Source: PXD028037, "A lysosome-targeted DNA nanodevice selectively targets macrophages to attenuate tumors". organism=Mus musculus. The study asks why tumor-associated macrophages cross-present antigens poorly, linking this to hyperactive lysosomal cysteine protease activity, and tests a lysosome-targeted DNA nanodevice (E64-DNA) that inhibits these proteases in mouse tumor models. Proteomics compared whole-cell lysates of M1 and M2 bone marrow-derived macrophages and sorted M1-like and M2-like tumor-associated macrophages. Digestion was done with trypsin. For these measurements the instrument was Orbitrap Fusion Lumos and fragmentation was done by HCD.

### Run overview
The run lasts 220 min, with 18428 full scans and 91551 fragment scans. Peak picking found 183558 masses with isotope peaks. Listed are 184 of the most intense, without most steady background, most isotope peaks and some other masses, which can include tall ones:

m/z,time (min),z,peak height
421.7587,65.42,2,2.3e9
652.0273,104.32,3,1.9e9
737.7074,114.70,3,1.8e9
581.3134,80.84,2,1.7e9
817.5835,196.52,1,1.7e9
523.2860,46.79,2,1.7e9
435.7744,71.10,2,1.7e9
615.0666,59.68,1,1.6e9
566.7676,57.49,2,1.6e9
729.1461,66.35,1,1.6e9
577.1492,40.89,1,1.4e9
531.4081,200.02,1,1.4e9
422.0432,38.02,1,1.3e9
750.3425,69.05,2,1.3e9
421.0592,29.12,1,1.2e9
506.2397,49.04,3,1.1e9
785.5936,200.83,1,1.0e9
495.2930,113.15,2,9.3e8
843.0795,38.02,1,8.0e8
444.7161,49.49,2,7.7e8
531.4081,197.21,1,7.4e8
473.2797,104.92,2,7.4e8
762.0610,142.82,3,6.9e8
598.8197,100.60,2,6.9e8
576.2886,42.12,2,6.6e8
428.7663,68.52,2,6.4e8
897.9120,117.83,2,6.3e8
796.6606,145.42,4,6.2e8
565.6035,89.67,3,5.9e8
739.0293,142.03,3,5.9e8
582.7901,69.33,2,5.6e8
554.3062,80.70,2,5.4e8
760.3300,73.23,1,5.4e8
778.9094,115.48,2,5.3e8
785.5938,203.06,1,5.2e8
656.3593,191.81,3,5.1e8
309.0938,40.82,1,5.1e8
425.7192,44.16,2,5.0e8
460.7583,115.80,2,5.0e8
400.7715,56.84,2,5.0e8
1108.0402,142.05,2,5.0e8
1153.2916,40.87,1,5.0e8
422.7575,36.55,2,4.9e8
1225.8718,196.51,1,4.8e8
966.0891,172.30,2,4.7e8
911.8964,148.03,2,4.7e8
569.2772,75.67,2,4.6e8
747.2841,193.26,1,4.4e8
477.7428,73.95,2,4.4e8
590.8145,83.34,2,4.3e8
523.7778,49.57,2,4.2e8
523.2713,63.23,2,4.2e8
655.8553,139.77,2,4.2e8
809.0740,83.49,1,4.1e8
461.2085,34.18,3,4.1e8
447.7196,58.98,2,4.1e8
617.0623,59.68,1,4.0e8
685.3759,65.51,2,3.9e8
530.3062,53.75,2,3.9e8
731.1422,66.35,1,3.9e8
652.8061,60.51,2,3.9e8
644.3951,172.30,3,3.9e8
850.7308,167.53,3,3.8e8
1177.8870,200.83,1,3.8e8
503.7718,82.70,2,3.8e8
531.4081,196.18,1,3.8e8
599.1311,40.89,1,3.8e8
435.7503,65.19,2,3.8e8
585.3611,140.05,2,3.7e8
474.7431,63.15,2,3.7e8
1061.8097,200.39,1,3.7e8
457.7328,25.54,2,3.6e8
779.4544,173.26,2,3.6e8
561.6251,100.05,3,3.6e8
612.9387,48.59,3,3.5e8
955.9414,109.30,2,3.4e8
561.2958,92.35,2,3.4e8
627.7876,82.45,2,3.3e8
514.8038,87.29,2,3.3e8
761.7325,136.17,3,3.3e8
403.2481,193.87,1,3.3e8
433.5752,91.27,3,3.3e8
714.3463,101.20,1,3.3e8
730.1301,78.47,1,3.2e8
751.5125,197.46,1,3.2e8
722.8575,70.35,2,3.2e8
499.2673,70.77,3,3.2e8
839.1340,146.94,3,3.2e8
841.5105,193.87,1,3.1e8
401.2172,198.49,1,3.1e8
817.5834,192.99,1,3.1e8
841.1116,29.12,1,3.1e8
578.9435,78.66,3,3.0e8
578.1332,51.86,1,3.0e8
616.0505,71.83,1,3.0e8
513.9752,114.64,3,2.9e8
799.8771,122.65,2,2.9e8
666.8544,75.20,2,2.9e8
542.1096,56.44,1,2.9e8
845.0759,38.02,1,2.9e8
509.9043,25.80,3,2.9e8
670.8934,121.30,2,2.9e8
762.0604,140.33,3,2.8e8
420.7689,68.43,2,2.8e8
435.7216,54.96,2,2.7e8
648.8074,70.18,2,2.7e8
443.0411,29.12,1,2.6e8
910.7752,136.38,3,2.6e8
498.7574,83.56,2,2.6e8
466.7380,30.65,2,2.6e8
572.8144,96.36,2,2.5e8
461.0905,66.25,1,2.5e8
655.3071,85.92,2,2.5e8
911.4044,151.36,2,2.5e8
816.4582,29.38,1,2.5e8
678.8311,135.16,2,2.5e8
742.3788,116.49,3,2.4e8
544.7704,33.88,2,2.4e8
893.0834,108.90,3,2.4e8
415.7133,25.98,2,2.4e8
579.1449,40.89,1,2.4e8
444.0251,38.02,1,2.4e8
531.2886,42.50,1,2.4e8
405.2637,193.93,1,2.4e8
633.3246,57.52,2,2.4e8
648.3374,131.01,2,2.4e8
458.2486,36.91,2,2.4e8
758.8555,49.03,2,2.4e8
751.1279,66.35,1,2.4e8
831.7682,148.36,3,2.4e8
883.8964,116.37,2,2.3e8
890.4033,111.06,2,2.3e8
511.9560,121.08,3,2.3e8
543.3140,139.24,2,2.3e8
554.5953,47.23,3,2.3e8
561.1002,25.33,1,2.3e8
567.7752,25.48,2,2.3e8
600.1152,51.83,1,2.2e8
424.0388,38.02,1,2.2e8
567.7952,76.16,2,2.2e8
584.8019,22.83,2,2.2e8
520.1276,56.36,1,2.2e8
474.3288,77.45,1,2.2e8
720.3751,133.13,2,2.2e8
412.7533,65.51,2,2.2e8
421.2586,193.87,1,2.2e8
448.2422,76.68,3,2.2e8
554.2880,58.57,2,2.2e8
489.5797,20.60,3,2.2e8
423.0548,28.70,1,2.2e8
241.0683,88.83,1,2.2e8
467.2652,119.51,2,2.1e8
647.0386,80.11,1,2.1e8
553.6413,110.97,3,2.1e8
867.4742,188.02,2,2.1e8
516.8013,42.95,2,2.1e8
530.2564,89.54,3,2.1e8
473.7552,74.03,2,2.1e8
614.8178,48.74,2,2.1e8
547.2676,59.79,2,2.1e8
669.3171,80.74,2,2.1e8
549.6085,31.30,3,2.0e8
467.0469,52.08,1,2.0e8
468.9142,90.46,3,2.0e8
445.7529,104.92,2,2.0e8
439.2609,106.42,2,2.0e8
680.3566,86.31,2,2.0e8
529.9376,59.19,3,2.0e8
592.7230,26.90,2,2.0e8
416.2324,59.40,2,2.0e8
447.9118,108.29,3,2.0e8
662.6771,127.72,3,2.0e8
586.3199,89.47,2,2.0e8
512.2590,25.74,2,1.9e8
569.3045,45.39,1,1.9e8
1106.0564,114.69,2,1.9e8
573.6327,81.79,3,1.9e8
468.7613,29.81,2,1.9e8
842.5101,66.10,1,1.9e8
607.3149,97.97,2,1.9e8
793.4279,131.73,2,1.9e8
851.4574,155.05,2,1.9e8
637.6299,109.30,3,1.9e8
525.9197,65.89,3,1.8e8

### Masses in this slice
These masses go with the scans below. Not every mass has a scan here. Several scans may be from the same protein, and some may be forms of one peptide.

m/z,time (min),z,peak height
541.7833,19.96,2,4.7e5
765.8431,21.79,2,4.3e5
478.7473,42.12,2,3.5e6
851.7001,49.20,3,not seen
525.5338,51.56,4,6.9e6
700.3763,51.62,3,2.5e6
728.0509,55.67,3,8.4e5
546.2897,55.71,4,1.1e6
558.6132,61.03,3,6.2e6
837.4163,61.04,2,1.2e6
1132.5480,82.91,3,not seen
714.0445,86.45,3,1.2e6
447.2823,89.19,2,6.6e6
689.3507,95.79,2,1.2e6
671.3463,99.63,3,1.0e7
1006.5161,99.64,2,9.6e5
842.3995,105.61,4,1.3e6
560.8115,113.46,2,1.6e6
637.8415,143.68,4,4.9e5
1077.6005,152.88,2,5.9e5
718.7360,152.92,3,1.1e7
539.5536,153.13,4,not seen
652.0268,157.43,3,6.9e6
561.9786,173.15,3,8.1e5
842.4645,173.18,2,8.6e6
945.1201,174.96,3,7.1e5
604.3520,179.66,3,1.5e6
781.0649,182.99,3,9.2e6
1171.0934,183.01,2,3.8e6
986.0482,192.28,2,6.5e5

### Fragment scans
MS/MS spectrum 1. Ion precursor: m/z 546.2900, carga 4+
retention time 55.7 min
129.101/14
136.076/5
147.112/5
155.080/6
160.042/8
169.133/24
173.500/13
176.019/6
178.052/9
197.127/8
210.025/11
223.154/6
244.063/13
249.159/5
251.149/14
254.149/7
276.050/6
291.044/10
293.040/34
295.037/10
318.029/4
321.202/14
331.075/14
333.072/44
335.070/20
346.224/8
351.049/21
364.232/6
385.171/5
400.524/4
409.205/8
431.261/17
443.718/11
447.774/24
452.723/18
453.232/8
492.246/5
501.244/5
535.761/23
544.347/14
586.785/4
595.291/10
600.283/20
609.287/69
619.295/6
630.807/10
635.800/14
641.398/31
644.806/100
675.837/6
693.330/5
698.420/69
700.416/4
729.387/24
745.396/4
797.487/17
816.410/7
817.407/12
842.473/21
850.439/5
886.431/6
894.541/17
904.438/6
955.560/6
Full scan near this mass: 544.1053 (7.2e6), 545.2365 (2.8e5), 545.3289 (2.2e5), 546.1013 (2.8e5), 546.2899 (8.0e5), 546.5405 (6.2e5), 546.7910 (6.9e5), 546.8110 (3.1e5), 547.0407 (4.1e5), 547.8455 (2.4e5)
Best match: HRLTHGDSPSEAPVGPLGQVK - 98%
Marked peaks: 129.101 is y1-H2O, 147.112 is y1, 155.080 is internal GP, 169.133 is internal PV-CO, 197.127 is internal PV, 254.149 is internal PVG, 321.202 is y6(2+), 385.171 is internal PSEA, 409.205 is b7(2+), 431.261 is y4, 443.718 is b8-H2O(2+), 447.774 is y9(2+), 452.723 is b8(2+), 492.246 is b9-H2O(2+), 501.244 is b9(2+), 535.761 is b10-H2O(2+), 544.347 is y5, 600.283 is b11-H2O(2+), 609.287 is b11(2+), 635.800 is b12-H2O(2+), 641.398 is y6, 644.806 is b12(2+), 693.330 is b13(2+), 698.420 is y7, 797.487 is y8, 817.407 is b7, 886.431 is b8-H2O, 894.541 is y9, 904.438 is b8
Probably co-isolated: HLLPVETQR [z=2] - 251.149 is b2, 364.232 is b3, 729.387 is y6, 842.473 is y7, 955.560 is y8

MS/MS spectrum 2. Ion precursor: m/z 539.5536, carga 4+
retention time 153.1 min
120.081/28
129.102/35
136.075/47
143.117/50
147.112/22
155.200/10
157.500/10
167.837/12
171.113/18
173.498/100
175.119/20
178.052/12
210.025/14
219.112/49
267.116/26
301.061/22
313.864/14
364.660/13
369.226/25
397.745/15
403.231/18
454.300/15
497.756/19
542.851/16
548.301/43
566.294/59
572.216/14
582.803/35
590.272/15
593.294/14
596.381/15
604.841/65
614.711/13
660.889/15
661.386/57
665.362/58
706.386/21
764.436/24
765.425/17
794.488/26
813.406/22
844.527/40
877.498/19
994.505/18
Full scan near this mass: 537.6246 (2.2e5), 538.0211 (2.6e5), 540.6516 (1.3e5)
Best match: GITSRPEPPSAAILVVYLDR at M+1 - 90%
Marked peaks: 136.075 is immonium Y, 143.117 is a2, 171.113 is b2, 175.119 is y1, 403.231 is y3, 566.294 is y4, 582.803 is b12(2+), 665.362 is y5, 764.436 is y6

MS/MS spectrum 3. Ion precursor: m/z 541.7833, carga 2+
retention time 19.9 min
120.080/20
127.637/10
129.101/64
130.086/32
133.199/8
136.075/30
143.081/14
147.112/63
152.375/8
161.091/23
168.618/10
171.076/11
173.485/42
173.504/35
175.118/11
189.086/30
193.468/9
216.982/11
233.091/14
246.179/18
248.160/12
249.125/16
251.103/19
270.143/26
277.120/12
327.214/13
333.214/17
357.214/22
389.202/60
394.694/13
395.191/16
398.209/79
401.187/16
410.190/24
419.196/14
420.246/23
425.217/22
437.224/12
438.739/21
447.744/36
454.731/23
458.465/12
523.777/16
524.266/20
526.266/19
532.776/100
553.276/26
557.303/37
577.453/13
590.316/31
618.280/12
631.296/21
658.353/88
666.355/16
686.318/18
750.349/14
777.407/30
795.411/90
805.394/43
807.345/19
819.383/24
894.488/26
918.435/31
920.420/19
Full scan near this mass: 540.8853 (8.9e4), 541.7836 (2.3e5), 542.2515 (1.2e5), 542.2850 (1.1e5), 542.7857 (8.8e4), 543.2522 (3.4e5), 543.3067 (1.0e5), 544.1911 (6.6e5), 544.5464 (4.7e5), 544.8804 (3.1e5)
Best match: STVHTHSSVK - 99%
Marked peaks: 129.101 is y1-H2O, 130.086 is y1-NH3, 147.112 is y1, 161.091 is a2, 171.076 is b2-H2O, 189.086 is b2, 246.179 is y2, 270.143 is b3-H2O, 333.214 is y3, 389.202 is y7-H2O(2+), 398.209 is y7(2+), 410.190 is b8-H2O(2+), 419.196 is b8(2+), 420.246 is y4, 425.217 is b4, 438.739 is y8-H2O(2+), 447.744 is y8(2+), 526.266 is b5, 532.776 is precursor-H2O(2+), 557.303 is y5, 658.353 is y6, 750.349 is b7, 777.407 is y7-H2O, 795.411 is y7, 819.383 is b8-H2O, 894.488 is y8, 918.435 is b9-H2O

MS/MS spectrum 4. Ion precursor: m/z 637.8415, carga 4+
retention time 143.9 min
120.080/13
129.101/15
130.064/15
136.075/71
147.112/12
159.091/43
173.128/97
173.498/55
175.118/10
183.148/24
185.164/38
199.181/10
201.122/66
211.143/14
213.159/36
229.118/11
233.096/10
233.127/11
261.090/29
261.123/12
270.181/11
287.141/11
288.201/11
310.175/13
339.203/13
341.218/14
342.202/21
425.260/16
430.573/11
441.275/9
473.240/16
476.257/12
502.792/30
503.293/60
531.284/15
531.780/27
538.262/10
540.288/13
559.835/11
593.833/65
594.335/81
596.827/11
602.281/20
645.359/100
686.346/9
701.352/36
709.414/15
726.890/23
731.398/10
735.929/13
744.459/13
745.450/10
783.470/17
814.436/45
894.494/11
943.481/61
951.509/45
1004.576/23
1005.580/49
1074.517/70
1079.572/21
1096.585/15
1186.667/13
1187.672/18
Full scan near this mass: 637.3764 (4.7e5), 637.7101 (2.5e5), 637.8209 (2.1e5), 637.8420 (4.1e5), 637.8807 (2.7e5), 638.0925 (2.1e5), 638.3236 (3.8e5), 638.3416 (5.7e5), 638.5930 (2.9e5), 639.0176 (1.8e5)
Best match: VLQAGVLDNWYPLQGGQGQVHLR - 99%
Marked peaks: 136.075 is immonium Y, 159.091 is immonium W, 175.118 is y1, 185.164 is a2, 213.159 is b2, 270.181 is internal GVL, 288.201 is y2, 339.203 is internal PLQ, 341.218 is b3, 425.260 is y3, 430.573 is y12(3+), 476.257 is y9(2+), 531.780 is y10-NH3(2+), 540.288 is y10(2+), 596.827 is y11(2+), 645.359 is y12(2+), 709.414 is y6, 726.890 is y13(2+), 894.494 is y8, 951.509 is y9, 1079.572 is y10, 1096.585 is b10
Probably co-isolated: SLMELVEYYK [z=2] - 147.112 is y1, 201.122 is b2, 310.175 is y2, 473.240 is y3, 602.281 is y4, 701.352 is y5, 814.436 is y6, 943.481 is y7, 1074.517 is y8

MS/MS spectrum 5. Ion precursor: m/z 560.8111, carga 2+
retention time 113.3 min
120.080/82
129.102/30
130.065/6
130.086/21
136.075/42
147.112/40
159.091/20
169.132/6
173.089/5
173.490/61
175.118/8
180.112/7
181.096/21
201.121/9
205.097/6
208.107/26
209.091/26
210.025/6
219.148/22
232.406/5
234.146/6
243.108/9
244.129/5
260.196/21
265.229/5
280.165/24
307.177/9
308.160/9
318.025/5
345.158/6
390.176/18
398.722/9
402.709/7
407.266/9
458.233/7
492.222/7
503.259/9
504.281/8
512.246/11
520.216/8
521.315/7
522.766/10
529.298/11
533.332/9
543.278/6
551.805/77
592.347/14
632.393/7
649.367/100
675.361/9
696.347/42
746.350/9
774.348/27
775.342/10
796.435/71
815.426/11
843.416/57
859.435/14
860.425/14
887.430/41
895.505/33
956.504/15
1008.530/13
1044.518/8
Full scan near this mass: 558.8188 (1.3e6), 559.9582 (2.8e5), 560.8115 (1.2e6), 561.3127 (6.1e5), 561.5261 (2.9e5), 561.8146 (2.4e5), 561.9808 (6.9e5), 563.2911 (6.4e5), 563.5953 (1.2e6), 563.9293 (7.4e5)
Best match: QPVFGANFIK - 99%
Marked peaks: 120.080 is immonium F, 129.102 is y1-H2O, 130.086 is y1-NH3, 147.112 is y1, 205.097 is internal FG, 208.107 is b2-H2O, 209.091 is b2-NH3, 243.108 is internal GAN, 260.196 is y2, 307.177 is b3-H2O, 308.160 is b3-NH3, 390.176 is internal FGAN, 398.722 is y7(2+), 407.266 is y3, 504.281 is y4-NH3, 512.246 is b5-NH3, 521.315 is y4, 551.805 is precursor-H2O(2+), 592.347 is y5, 649.367 is y6, 696.347 is b7-H2O, 796.435 is y7, 843.416 is b8-H2O, 895.505 is y8, 956.504 is b9-H2O

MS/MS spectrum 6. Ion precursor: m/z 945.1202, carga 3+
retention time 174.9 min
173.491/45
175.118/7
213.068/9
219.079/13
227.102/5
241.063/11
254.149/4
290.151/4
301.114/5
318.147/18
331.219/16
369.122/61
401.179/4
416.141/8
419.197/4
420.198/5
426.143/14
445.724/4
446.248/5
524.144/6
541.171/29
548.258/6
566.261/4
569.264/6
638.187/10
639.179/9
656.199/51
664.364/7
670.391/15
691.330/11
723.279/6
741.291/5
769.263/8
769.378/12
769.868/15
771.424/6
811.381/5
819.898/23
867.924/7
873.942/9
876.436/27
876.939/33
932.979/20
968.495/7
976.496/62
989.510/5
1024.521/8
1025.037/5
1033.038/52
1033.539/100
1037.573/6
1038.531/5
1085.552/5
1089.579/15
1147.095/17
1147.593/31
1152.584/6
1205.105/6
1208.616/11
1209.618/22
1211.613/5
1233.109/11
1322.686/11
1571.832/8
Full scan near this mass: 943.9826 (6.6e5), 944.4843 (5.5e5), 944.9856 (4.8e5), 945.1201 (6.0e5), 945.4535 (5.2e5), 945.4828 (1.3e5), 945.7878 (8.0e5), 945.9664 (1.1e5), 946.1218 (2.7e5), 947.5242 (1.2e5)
Best match: C(pyrocam)PQGDDILSILTGVNYDVSNKDDRR - 75% or something unlisted - 25%
Marked peaks: 175.118 is y1, 213.068 is a2, 241.063 is b2, 301.114 is internal QGD, 331.219 is y2, 369.122 is b3, 416.141 is internal QGDD, 426.143 is b4, 445.724 is y7(2+), 446.248 is y3, 524.144 is b5-NH3, 541.171 is b5, 638.187 is b6-H2O, 639.179 is b6-NH3, 656.199 is b6, 691.330 is y11(2+), 769.378 is y13(2+), 811.381 is y14-NH3(2+), 819.898 is y14(2+), 867.924 is y15-NH3(2+), 876.436 is y15(2+), 876.939 is y15(2+)+i, 932.979 is y16(2+), 976.496 is y17(2+), 989.510 is y8, 1024.521 is y18-NH3(2+), 1033.038 is y18(2+), 1033.539 is y18(2+)+i, 1089.579 is y19(2+), 1147.095 is y20(2+), 1147.593 is y20(2+)+i, 1233.109 is y22(2+)

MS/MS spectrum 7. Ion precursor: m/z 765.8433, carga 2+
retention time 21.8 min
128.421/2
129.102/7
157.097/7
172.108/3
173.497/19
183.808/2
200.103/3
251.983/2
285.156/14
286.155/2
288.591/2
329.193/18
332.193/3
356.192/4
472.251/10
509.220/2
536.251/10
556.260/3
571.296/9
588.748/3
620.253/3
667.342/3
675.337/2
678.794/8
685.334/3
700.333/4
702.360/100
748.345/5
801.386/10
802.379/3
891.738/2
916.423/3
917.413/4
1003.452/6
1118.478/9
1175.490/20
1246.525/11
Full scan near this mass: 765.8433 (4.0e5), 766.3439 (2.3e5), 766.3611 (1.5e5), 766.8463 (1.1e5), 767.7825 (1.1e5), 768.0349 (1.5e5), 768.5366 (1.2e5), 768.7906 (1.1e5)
Best match: GVQAGN(deam)SDTEGGQPGR - 99%
Marked peaks: 129.102 is a2, 157.097 is b2, 172.108 is internal QA-CO, 200.103 is internal QA, 285.156 is b3, 329.193 is y3, 356.192 is b4, 571.296 is y6, 678.794 is y14-H2O(2+), 700.333 is y7, 801.386 is y8, 916.423 is y9, 1003.452 is y10, 1118.478 is y11, 1175.490 is y12, 1246.525 is y13

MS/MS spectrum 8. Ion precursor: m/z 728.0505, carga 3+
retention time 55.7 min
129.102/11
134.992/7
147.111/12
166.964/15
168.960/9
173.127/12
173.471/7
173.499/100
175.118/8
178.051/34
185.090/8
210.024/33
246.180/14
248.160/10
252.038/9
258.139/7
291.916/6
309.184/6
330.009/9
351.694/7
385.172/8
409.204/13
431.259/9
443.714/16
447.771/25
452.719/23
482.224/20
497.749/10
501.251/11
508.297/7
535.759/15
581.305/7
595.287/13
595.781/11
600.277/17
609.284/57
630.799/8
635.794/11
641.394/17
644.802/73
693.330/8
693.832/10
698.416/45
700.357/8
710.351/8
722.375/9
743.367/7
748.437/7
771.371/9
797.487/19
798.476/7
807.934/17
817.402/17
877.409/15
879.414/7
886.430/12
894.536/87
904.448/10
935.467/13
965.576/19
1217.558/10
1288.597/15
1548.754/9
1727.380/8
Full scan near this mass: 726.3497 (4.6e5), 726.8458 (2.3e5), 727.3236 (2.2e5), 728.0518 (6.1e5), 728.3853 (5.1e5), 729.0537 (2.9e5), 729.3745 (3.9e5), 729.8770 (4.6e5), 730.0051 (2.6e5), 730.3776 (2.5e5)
Same neutral mass as scan 1, in a different charge state and at about the same time. The peaks in common include scan 1's b13(2+), y1, y4, y6, y7, y8, y9 and y9(2+).
Best match: HRLTHGDSPSEAPVGPLGQVK - 99%
Marked peaks: 129.102 is y1-H2O, 147.111 is y1, 185.090 is internal SP, 246.180 is y2, 351.694 is b6(2+), 385.172 is internal PSEA, 409.204 is b7(2+), 431.259 is y4, 443.714 is b8-H2O(2+), 447.771 is y9(2+), 452.719 is b8(2+), 482.224 is internal PSEAP, 501.251 is b9(2+), 508.297 is b4, 535.759 is b10-H2O(2+), 600.277 is b11-H2O(2+), 609.284 is b11(2+), 635.794 is b12-H2O(2+), 641.394 is y6, 644.802 is b12(2+), 693.330 is b13(2+), 693.832 is b13(2+)+i, 698.416 is y7, 722.375 is precursor-NH3(3+), 771.371 is b15(2+), 797.487 is y8, 817.402 is b7, 886.430 is b8-H2O, 894.536 is y9, 965.576 is y10, 1217.558 is b11, 1288.597 is b12

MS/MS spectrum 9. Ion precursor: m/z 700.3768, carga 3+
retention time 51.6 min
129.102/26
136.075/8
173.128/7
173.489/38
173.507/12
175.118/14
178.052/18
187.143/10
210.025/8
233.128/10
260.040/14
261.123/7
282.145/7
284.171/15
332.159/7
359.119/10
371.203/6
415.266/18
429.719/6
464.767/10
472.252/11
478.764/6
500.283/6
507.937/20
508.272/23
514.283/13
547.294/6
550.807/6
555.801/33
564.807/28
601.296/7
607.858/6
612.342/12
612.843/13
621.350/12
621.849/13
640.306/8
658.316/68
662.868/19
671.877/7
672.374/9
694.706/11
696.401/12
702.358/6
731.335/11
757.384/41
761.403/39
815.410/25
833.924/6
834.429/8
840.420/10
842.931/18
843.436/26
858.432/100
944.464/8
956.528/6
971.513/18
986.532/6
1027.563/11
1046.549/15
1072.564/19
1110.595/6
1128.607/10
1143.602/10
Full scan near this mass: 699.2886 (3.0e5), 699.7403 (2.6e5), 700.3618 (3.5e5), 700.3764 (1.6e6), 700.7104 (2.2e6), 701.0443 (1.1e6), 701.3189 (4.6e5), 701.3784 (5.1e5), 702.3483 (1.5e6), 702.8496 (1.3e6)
Best match: KGTKPPSPYATITVGETSHK - 99%
Marked peaks: 129.102 is y1-H2O, 136.075 is immonium Y, 233.128 is internal PY-CO, 261.123 is internal PY, 282.145 is internal PPS, 284.171 is y2, 332.159 is internal PYA, 371.203 is y3, 415.266 is b4, 429.719 is y8(2+), 472.252 is y4, 478.764 is b9(2+), 514.283 is b10(2+), 555.801 is b11-H2O(2+), 564.807 is b11(2+), 601.296 is y5, 612.342 is b12-H2O(2+), 612.843 is b12-H2O(2+)+i, 621.350 is b12(2+), 621.849 is b12(2+)+i, 640.306 is y6-H2O, 658.316 is y6, 662.868 is b13-H2O(2+), 671.877 is b13(2+), 672.374 is b13(2+)+i, 694.706 is precursor-NH3(3+), 696.401 is b7, 702.358 is y13(2+), 757.384 is y7, 833.924 is y16-H2O(2+), 834.429 is y16-H2O(2+)+i, 840.420 is y8-H2O, 842.931 is y16(2+), 843.436 is y16(2+)+i, 858.432 is y8, 956.528 is b9, 971.513 is y9, 1027.563 is b10, 1072.564 is y10, 1110.595 is b11-H2O, 1128.607 is b11, 1143.602 is y11

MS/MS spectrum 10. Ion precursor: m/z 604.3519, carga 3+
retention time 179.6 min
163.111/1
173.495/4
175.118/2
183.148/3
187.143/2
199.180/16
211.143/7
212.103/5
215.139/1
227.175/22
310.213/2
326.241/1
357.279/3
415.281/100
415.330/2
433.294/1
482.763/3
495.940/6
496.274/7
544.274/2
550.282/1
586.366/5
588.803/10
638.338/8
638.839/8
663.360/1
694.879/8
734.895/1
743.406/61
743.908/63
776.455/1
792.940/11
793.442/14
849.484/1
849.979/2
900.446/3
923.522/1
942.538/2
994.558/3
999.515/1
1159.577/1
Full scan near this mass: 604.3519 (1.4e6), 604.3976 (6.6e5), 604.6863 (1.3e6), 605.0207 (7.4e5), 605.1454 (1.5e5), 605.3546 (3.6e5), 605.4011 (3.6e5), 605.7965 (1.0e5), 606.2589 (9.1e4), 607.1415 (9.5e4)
Best match: LLVPLVPDLQDVAQLR + a sodium ion in place of a proton (+21.982 Da) (site open) - 90%
Marked peaks: 175.118 is y1, 199.180 is a2, 227.175 is b2, 310.213 is internal LVP, 326.241 is b3, 482.763 is y8(2+), 495.940 is y13(3+), 496.274 is y13(3+)+i, 586.366 is y5, 588.803 is y10(2+), 638.338 is y11(2+), 638.839 is y11(2+)+i, 694.879 is y12(2+), 734.895 is y13-NH3(2+), 743.406 is y13(2+), 743.908 is y13(2+)+i, 792.940 is y14(2+), 793.442 is y14(2+)+i, 849.484 is y15(2+), 849.979 is y15(2+)+i, 1159.577 is y10-NH3

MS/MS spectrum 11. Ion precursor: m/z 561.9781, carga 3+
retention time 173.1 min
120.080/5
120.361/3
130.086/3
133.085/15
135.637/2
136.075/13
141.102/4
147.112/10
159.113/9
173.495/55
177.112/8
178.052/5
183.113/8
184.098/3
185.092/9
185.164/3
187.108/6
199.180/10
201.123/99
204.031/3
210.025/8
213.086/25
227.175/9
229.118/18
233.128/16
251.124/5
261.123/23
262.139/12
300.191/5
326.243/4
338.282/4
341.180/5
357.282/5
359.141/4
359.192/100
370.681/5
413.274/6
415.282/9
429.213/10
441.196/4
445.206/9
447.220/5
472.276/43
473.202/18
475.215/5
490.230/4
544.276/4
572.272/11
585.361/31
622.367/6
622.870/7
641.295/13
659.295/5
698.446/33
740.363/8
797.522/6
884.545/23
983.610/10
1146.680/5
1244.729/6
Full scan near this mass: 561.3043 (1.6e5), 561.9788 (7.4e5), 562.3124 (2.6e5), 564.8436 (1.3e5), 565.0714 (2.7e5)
Best match: DLPDPYVSVLLLPDK - 99%
Marked peaks: 130.086 is y1-NH3, 136.075 is immonium Y, 147.112 is y1, 159.113 is internal VS-CO, 185.092 is internal PD-CO, 187.108 is internal VS, 199.180 is internal LL-CO, 201.123 is a2, 213.086 is internal PD, 227.175 is internal LL, 229.118 is b2, 233.128 is internal PY-CO, 261.123 is internal PY, 262.139 is y2, 300.191 is internal SVL, 326.243 is internal VLL, 341.180 is y3-H2O, 359.192 is y3, 413.274 is internal SVLL, 441.196 is b4, 447.220 is internal PYVS, 472.276 is y4, 473.202 is internal PDPY, 475.215 is internal DPYV, 572.272 is internal PDPYV, 585.361 is y5, 622.367 is y11(2+), 622.870 is y11(2+)+i, 698.446 is y6, 797.522 is y7, 884.545 is y8, 983.610 is y9, 1146.680 is y10

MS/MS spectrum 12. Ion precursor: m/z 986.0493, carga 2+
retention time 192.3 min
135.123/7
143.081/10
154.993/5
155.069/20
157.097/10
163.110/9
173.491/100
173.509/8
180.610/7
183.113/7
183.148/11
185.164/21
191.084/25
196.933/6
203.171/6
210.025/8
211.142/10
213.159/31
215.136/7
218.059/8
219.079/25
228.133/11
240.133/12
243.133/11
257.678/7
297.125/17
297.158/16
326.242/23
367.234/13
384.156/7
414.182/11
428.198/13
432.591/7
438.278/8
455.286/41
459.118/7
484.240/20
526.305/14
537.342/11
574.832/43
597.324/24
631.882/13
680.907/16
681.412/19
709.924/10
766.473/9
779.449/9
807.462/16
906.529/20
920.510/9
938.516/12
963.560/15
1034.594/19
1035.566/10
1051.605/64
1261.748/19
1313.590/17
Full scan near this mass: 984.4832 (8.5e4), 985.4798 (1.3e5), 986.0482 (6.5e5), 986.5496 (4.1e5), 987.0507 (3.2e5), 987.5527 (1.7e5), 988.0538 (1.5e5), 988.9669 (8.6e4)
Best match: VILEPLTGDLPIVGAVSMF - 99%
Marked peaks: 185.164 is a2, 213.159 is b2, 228.133 is internal VGA, 297.125 is y2, 326.242 is b3, 367.234 is internal PIVG, 384.156 is y3, 455.286 is b4, 484.240 is internal PLTGD, 597.324 is internal PLTGDL, 766.473 is b7, 920.510 is b9-H2O, 938.516 is b9, 1051.605 is b10, 1261.748 is b12

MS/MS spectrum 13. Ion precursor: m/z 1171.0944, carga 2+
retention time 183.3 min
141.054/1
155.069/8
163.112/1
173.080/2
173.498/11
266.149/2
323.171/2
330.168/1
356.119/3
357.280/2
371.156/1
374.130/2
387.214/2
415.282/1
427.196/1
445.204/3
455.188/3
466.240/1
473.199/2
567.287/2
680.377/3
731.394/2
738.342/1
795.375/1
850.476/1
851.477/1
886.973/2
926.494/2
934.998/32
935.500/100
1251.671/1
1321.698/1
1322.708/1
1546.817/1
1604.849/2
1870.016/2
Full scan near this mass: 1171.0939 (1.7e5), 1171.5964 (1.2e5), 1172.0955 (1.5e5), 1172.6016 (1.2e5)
Best match: DGGSGVPPAGPGAASEALAVLTSFGR - 90%
Marked peaks: 266.149 is internal PPA, 323.171 is internal PPAG, 356.119 is b5-H2O, 374.130 is b5, 445.204 is a6, 455.188 is b6-H2O, 466.240 is y4, 473.199 is b6, 567.287 is y5, 680.377 is y6, 738.342 is b9, 850.476 is y8, 851.477 is y8+i, 934.998 is y20(2+), 1321.698 is y13, 1322.708 is y13+i, 1546.817 is y16

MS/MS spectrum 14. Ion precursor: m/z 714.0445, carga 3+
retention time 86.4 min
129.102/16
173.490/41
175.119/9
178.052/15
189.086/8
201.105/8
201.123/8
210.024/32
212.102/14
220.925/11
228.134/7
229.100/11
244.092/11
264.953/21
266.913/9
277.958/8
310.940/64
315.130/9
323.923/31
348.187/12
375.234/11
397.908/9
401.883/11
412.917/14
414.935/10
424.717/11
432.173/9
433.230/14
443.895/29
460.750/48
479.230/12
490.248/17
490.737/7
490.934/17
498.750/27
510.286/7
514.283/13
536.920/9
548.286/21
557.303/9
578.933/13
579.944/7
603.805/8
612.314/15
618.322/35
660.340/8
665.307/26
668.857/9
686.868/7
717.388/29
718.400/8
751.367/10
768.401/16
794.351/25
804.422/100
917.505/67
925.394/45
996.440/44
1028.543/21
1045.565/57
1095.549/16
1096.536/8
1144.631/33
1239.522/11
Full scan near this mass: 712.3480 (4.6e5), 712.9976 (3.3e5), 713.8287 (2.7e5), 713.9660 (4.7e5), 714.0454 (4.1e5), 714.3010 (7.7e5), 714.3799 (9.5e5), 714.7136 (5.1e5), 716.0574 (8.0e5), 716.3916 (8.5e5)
Best match: KGNKEPNPMVQLSVQDVTR - 99%
Marked peaks: 175.119 is y1, 201.105 is internal PM-CO, 201.123 is internal LS, 212.102 is internal PN, 228.134 is internal VQ, 229.100 is internal PM, 244.092 is internal QD, 375.234 is y3, 424.717 is b8-NH3(2+), 433.230 is b8(2+), 498.750 is b9(2+), 514.283 is y9-H2O(2+), 548.286 is b10(2+), 557.303 is b5, 603.805 is b11-NH3(2+), 612.314 is b11(2+), 618.322 is y5, 660.340 is b12-NH3(2+), 668.857 is b12(2+), 686.868 is y12(2+), 717.388 is y6, 751.367 is b7-NH3, 768.401 is b7, 804.422 is y7, 917.505 is y8, 1028.543 is y9-NH3, 1045.565 is y9, 1095.549 is b10, 1144.631 is y10
Probably co-isolated: STNEAMEWMNSK [z=2] - 189.086 is b2, 348.187 is y3, 432.173 is b4, 479.230 is y4, 665.307 is y5, 794.351 is y6, 925.394 is y7

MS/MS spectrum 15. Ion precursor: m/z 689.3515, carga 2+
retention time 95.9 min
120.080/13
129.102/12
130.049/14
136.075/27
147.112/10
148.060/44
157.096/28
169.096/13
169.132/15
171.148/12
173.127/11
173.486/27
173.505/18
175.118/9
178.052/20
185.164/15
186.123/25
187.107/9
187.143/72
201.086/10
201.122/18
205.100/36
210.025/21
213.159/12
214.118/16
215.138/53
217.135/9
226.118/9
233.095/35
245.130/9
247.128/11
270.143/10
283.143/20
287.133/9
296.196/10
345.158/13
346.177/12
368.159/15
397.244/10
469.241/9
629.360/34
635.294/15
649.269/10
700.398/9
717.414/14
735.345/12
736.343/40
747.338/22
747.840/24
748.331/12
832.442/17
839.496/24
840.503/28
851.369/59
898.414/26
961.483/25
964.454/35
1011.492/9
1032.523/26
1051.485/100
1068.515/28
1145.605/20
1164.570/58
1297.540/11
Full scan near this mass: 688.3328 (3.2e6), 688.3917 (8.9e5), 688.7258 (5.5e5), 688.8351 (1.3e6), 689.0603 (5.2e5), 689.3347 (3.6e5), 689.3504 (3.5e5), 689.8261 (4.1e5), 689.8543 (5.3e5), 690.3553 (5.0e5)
Best match: TMLAEN(deam)NLETLK - 85% or something unlisted - 15%
Marked peaks: 129.102 is y1-H2O, 147.112 is y1, 205.100 is a2, 233.095 is b2, 346.177 is b3, 700.398 is y6-NH3, 717.414 is y6, 832.442 is y7, 961.483 is y8, 1032.523 is y9, 1145.605 is y10

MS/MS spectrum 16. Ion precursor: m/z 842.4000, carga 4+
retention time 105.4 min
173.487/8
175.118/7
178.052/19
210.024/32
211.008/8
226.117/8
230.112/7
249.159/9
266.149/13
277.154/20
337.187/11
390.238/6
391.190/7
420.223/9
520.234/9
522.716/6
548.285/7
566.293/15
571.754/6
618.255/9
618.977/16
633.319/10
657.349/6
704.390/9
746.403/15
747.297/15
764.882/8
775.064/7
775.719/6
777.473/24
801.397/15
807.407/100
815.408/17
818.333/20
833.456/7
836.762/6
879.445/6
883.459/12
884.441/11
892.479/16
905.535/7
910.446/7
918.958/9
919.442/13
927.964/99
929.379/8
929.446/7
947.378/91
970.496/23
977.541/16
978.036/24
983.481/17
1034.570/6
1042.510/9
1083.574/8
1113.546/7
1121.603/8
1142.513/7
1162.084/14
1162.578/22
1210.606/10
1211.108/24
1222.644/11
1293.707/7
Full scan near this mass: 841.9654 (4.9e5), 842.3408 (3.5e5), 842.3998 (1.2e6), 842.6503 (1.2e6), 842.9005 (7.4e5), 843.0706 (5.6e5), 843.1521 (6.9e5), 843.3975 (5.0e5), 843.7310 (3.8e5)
Best match: KC(cam)EAEEAEPPAATQPQTSETQISHLLESER - 99%
Marked peaks: 175.118 is y1, 226.117 is internal QP, 230.112 is internal TQ, 266.149 is internal PPA, 337.187 is internal PPAA, 391.190 is y3, 520.234 is y4, 522.716 is b9(2+), 566.293 is internal PPAATQ, 618.255 is b5, 618.977 is y16(3+), 633.319 is y5, 746.403 is y6, 747.297 is b6, 764.882 is y13(2+), 775.064 is y21(3+), 807.407 is y22(3+), 815.408 is y14(2+), 818.333 is b7, 879.445 is y15(2+), 883.459 is y7, 918.958 is y16-H2O(2+), 919.442 is y16-NH3(2+), 927.964 is y16(2+), 929.379 is b8-H2O, 947.378 is b8, 970.496 is y8, 983.481 is y17-NH3(2+), 1042.510 is y18(2+), 1083.574 is y9, 1113.546 is y20(2+), 1142.513 is b21(2+), 1162.084 is y21(2+), 1162.578 is y21(2+)+i, 1210.606 is y22(2+), 1211.108 is y22(2+)+i

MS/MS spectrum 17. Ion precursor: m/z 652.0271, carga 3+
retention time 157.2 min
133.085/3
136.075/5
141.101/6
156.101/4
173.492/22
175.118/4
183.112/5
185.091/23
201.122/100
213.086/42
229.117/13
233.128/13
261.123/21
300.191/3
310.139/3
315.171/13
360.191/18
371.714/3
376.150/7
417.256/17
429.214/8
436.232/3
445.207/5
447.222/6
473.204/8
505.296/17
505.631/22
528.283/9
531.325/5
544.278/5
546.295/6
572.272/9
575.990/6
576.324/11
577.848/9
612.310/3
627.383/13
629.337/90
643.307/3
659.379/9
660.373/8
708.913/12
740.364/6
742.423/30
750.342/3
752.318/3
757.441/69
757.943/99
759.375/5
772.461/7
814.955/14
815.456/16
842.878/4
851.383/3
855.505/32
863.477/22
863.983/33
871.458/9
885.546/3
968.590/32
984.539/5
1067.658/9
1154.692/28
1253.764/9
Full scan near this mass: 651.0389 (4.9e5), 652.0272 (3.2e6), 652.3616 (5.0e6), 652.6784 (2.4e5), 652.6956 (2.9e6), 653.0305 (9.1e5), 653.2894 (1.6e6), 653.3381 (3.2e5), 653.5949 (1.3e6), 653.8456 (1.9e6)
Relative to scan 11, this peptide measures about 270.15 Da heavier. Recurring here: scan 11's b2. Moved by the same mass: that scan's y1 to 417.256 (y3 here), y3 to 629.337 (y5 here), y4 to 742.423 (y6 here), y5 to 855.505 (y7 here), y6 to 968.590 (y8 here).
Best match: DLPDPYVSVLLLPDKNR - 99%
Marked peaks: 136.075 is immonium Y, 175.118 is y1, 185.091 is internal PD-CO, 201.122 is a2, 213.086 is internal PD, 229.117 is b2, 233.128 is internal PY-CO, 261.123 is internal PY, 300.191 is internal SVL, 310.139 is internal PDP, 315.171 is y5(2+), 360.191 is internal PYV, 371.714 is y6(2+), 376.150 is internal DPY, 417.256 is y3, 447.222 is internal PYVS, 473.204 is internal PDPY, 546.295 is internal PYVSV, 572.272 is internal PDPYV, 575.990 is y15(3+), 576.324 is y15(3+)+i, 577.848 is y10(2+), 612.310 is y5-NH3, 627.383 is y11(2+), 629.337 is y5, 659.379 is internal PYVSVL, 708.913 is y12(2+), 742.423 is y6, 757.441 is y13(2+), 757.943 is y13(2+)+i, 814.955 is y14(2+), 815.456 is y14(2+)+i, 855.505 is y7, 863.477 is y15(2+), 863.983 is y15(2+)+i, 968.590 is y8, 1067.658 is y9, 1154.692 is y10, 1253.764 is y11

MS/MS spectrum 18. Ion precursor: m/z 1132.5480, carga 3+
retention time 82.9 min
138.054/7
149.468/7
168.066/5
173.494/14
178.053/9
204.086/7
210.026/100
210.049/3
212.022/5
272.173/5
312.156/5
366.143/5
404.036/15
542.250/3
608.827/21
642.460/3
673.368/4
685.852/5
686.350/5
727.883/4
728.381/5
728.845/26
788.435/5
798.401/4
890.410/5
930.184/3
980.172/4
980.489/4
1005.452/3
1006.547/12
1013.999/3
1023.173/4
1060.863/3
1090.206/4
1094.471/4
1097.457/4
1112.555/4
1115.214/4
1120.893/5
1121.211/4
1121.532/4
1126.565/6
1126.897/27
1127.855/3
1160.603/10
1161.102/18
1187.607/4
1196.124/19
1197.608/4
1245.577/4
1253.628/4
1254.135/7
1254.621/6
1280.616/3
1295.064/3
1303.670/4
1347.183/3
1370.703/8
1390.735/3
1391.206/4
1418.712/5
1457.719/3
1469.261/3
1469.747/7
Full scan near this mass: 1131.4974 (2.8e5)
Best match: ESLETGSSVDAPPRPYHTTPNSHFGTENVLR - 60% or something unlisted - 40%
Marked peaks: 312.156 is b3-H2O, 542.250 is b5-H2O, 685.852 is y12(2+), 686.350 is y12(2+)+i, 788.435 is y7, 890.410 is b9, 1005.452 is b10, 1126.565 is precursor-H2O(3+), 1126.897 is precursor-NH3(3+), 1160.603 is y20(2+), 1161.102 is y20(2+)+i, 1187.607 is y21-NH3(2+), 1196.124 is y21(2+), 1253.628 is y22(2+), 1254.135 is y22(2+)+i, 1370.703 is y12, 1418.712 is y26(2+), 1469.261 is y27(2+)

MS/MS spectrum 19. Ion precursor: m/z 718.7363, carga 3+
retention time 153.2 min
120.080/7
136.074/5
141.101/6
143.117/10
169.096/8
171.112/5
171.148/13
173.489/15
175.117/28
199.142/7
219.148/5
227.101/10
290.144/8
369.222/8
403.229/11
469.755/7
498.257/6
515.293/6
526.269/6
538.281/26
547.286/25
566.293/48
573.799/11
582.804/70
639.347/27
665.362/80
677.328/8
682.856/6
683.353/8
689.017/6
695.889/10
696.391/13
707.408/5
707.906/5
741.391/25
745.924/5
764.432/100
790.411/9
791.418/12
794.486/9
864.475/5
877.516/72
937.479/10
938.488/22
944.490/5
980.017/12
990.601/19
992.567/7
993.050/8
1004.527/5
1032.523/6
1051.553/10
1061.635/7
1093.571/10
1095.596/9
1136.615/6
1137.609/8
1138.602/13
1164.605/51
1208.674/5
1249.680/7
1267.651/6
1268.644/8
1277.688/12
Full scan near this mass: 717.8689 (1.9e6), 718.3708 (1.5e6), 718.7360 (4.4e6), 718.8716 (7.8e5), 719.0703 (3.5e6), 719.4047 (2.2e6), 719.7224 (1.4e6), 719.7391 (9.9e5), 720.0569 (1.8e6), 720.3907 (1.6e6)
Best match: GITSRPEPPSAAILVVYLDR - 99%
Marked peaks: 136.074 is immonium Y, 143.117 is a2, 171.112 is b2, 175.117 is y1, 227.101 is internal PE, 290.144 is y2, 403.229 is y3, 515.293 is b5, 538.281 is b11-H2O(2+), 547.286 is b11(2+), 566.293 is y4, 573.799 is b12-H2O(2+), 582.804 is b12(2+), 639.347 is b13(2+), 665.362 is y5, 695.889 is b14(2+), 696.391 is b14(2+)+i, 707.408 is y13(2+), 707.906 is y13(2+)+i, 741.391 is b7, 764.432 is y6, 877.516 is y7, 990.601 is y8, 1004.527 is b10-H2O, 1061.635 is y9, 1093.571 is b11, 1136.615 is a12, 1164.605 is b12, 1277.688 is b13
Probably co-isolated: VVAC(cam)TSAFLLWDPTKVPPR [z=3] - 199.142 is b2, 369.222 is y3, 794.486 is y7, 1095.596 is y9, 1208.674 is y10

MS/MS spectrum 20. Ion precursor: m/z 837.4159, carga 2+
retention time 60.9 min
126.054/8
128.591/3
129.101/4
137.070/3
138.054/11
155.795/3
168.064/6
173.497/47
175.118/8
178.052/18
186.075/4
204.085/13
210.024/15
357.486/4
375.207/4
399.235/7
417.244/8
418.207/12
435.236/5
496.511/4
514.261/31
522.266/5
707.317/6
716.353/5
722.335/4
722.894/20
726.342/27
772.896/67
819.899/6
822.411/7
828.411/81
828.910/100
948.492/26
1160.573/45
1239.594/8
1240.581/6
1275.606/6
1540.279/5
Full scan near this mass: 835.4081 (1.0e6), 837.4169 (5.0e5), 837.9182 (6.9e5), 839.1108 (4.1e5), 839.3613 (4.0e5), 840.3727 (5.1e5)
Best match: ELRDPDNAQISPYR - 99%
Marked peaks: 175.118 is y1, 399.235 is b3, 418.207 is y3-NH3, 435.236 is y3, 514.261 is b4, 522.266 is y4, 716.353 is y12(2+), 726.342 is b6, 772.896 is y13(2+), 828.411 is precursor-H2O(2+), 828.910 is precursor-NH3(2+), 948.492 is y8, 1160.573 is y10, 1239.594 is b11, 1275.606 is y11

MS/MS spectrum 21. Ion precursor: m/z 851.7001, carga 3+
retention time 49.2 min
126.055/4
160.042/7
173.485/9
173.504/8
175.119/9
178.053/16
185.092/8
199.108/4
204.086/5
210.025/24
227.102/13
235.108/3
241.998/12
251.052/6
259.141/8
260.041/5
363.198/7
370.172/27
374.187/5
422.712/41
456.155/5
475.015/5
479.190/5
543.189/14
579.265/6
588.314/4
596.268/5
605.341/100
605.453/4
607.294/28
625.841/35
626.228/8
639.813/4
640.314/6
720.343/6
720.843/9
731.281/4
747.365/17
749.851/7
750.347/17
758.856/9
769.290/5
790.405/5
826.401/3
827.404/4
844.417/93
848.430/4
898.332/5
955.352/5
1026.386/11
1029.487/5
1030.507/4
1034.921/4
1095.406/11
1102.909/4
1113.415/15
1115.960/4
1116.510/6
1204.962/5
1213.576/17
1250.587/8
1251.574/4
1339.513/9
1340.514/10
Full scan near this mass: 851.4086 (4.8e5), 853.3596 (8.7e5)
Best match: (carb)-M(ox)EHSPEEGASPEPSGQPPATDSTR - 25% or something unlisted - 75%
Marked peaks: 175.119 is y1, 259.141 is y2-NH3, 363.198 is y3, 370.172 is internal PSGQ, 374.187 is y7(2+), 422.712 is y8(2+), 579.265 is y5, 596.268 is internal PEPSGQ, 607.294 is y12(2+), 720.343 is y14(2+), 720.843 is y14(2+)+i, 747.365 is y7, 826.401 is y8-H2O, 827.404 is y8-NH3, 844.417 is y8, 1029.487 is y10, 1116.510 is y11, 1213.576 is y12, 1340.514 is b12

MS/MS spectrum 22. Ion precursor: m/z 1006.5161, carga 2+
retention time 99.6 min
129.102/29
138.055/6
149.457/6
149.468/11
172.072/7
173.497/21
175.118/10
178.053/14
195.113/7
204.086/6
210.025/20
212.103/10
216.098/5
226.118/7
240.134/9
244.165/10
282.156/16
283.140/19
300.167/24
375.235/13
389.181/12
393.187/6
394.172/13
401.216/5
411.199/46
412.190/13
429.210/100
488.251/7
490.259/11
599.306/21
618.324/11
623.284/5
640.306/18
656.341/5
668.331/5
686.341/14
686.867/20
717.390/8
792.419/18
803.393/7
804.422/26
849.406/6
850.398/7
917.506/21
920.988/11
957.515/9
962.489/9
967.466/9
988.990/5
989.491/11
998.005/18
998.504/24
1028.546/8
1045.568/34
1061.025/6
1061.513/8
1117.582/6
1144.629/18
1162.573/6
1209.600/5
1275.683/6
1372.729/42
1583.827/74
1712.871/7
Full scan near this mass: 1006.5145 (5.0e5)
Relative to scan 14, the neutral mass is about 128.09 Da lighter. Recurring here: scan 14's y3, y5, y6, y7, y8, y9, y10 and y12(2+). Moved by the same mass: scan 14's b5 to 429.210 (b4 here), b7 to 640.306 (b6 here), b10 to 967.466 (b9 here).
Best match: GNKEPNPMVQLSVQDVTR - 99%
Marked peaks: 172.072 is b2, 175.118 is y1, 212.103 is internal PN, 282.156 is b3-H2O, 283.140 is b3-NH3, 300.167 is b3, 375.235 is y3, 401.216 is a4, 411.199 is b4-H2O, 412.190 is b4-NH3, 429.210 is b4, 490.259 is y4, 618.324 is y5, 623.284 is b6-NH3, 640.306 is b6, 656.341 is internal PMVQLS, 686.867 is y12(2+), 717.390 is y6, 792.419 is y14(2+), 804.422 is y7, 850.398 is b8-H2O, 917.506 is y8, 920.988 is y16(2+), 967.466 is b9, 998.005 is precursor-NH3(2+), 998.504 is precursor-NH3(2+)+i, 1028.546 is y9-NH3, 1045.568 is y9, 1144.629 is y10, 1275.683 is y11, 1372.729 is y12, 1583.827 is y14, 1712.871 is y15

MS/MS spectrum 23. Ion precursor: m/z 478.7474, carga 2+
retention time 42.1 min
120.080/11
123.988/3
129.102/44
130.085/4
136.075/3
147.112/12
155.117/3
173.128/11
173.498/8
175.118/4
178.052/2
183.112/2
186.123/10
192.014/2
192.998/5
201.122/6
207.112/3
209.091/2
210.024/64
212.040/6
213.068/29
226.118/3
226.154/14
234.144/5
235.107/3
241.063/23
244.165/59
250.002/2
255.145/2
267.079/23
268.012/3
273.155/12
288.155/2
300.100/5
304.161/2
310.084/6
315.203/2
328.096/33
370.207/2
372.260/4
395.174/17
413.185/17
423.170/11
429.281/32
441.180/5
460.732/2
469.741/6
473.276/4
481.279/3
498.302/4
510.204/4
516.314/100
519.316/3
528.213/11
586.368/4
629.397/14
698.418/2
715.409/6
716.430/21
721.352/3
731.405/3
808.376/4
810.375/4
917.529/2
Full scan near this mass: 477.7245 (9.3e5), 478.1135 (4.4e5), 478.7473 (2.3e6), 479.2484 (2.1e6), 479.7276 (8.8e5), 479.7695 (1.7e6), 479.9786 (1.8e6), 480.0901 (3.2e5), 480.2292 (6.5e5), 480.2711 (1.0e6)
Best match: C(pyrocam)PSLSGKPK - 75% or something unlisted - 25%
Marked peaks: 129.102 is y1-H2O, 130.085 is y1-NH3, 147.112 is y1, 173.128 is internal SL-CO, 183.112 is internal SL-H2O, 186.123 is internal GK, 201.122 is internal SL, 213.068 is a2, 226.154 is y2-H2O, 241.063 is b2, 244.165 is y2, 255.145 is internal SGK-H2O, 273.155 is internal SGK, 288.155 is internal SLS, 300.100 is a3, 310.084 is b3-H2O, 315.203 is y6(2+), 328.096 is b3, 370.207 is internal SGKP, 372.260 is y3, 413.185 is a4, 423.170 is b4-H2O, 429.281 is y4, 441.180 is b4, 469.741 is precursor-H2O(2+), 498.302 is y5-H2O, 510.204 is b5-H2O, 516.314 is y5, 528.213 is b5, 629.397 is y6, 698.418 is y7-H2O, 716.430 is y7, 810.375 is b8

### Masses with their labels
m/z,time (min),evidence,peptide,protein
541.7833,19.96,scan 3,STVHTHSSVK,Aimp2
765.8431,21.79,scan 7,GVQAGN(deam)SDTEGGQPGR,Acin1
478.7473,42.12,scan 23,C(pyrocam)PSLSGKPK (uncertain),"Casp8, if the peptide is right"
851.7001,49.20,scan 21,(carb)-M(ox)EHSPEEGASPEPSGQPPATDSTR (only a guess),"Esyt1, if the peptide is right"
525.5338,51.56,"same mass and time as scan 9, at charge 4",KGTKPPSPYATITVGETSHK,Esyt1
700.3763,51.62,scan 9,KGTKPPSPYATITVGETSHK,Esyt1
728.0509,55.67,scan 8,HRLTHGDSPSEAPVGPLGQVK,Esyt1
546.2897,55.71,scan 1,HRLTHGDSPSEAPVGPLGQVK,Esyt1
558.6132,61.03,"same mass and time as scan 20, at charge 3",ELRDPDNAQISPYR,Casp8
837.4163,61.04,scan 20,ELRDPDNAQISPYR,Casp8
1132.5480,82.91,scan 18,ESLETGSSVDAPPRPYHTTPNSHFGTENVLR (uncertain),"Esyt1, if the peptide is right"
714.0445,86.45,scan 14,KGNKEPNPMVQLSVQDVTR,Esyt1
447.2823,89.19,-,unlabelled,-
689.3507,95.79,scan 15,TMLAEN(deam)NLETLK,Casp8
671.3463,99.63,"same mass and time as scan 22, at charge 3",GNKEPNPMVQLSVQDVTR,Esyt1
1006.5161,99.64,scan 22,GNKEPNPMVQLSVQDVTR,Esyt1
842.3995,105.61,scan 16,KC(cam)EAEEAEPPAATQPQTSETQISHLLESER,Acin1
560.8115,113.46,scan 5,QPVFGANFIK,Wbp2
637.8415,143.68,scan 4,VLQAGVLDNWYPLQGGQGQVHLR,Esyt1
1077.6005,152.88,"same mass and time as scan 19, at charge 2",GITSRPEPPSAAILVVYLDR,Esyt1
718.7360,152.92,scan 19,GITSRPEPPSAAILVVYLDR,Esyt1
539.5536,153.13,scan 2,GITSRPEPPSAAILVVYLDR at M+1,Esyt1
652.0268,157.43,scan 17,DLPDPYVSVLLLPDKNR,Esyt1
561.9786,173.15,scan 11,DLPDPYVSVLLLPDK,Esyt1
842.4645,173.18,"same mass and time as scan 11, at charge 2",DLPDPYVSVLLLPDK,Esyt1
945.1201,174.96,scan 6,C(pyrocam)PQGDDILSILTGVNYDVSNKDDRR (uncertain),"Casp8, if the peptide is right"
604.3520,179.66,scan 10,LLVPLVPDLQDVAQLR with a sodium ion in place of a proton (+21.982 Da) (unlocalised),Esyt1
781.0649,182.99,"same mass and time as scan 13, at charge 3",DGGSGVPPAGPGAASEALAVLTSFGR,Esyt1
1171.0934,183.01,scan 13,DGGSGVPPAGPGAASEALAVLTSFGR,Esyt1
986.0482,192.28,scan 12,VILEPLTGDLPIVGAVSMF,Esyt1

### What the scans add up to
- Scans 1, 2, 4, 8, 9, 10, 11, 12, 13, 14, 17, 19 and 22: 11 peptides of Extended synaptotagmin-1 (Esyt1, Q3U7R1). These scans cover residues 25-50, 235-253, 298-313, 413-435, 457-476, 484-502, 801-820, 944-964 and 992-1008 of its 1092 residues. Scans 18 and 21 may belong here too.
- Scans 7 and 16: 2 peptides of Apoptotic chromatin condensation inducer in the nucleus (Acin1, Q9JIX8). These scans cover residues 732-761 and 832-847 of its 1338 residues.
- Scans 15 and 20: 2 peptides of Caspase-8 (Casp8, O89110). These scans cover residues 89-102 and 150-161 of its 480 residues. Scans 6 and 23 may belong here too.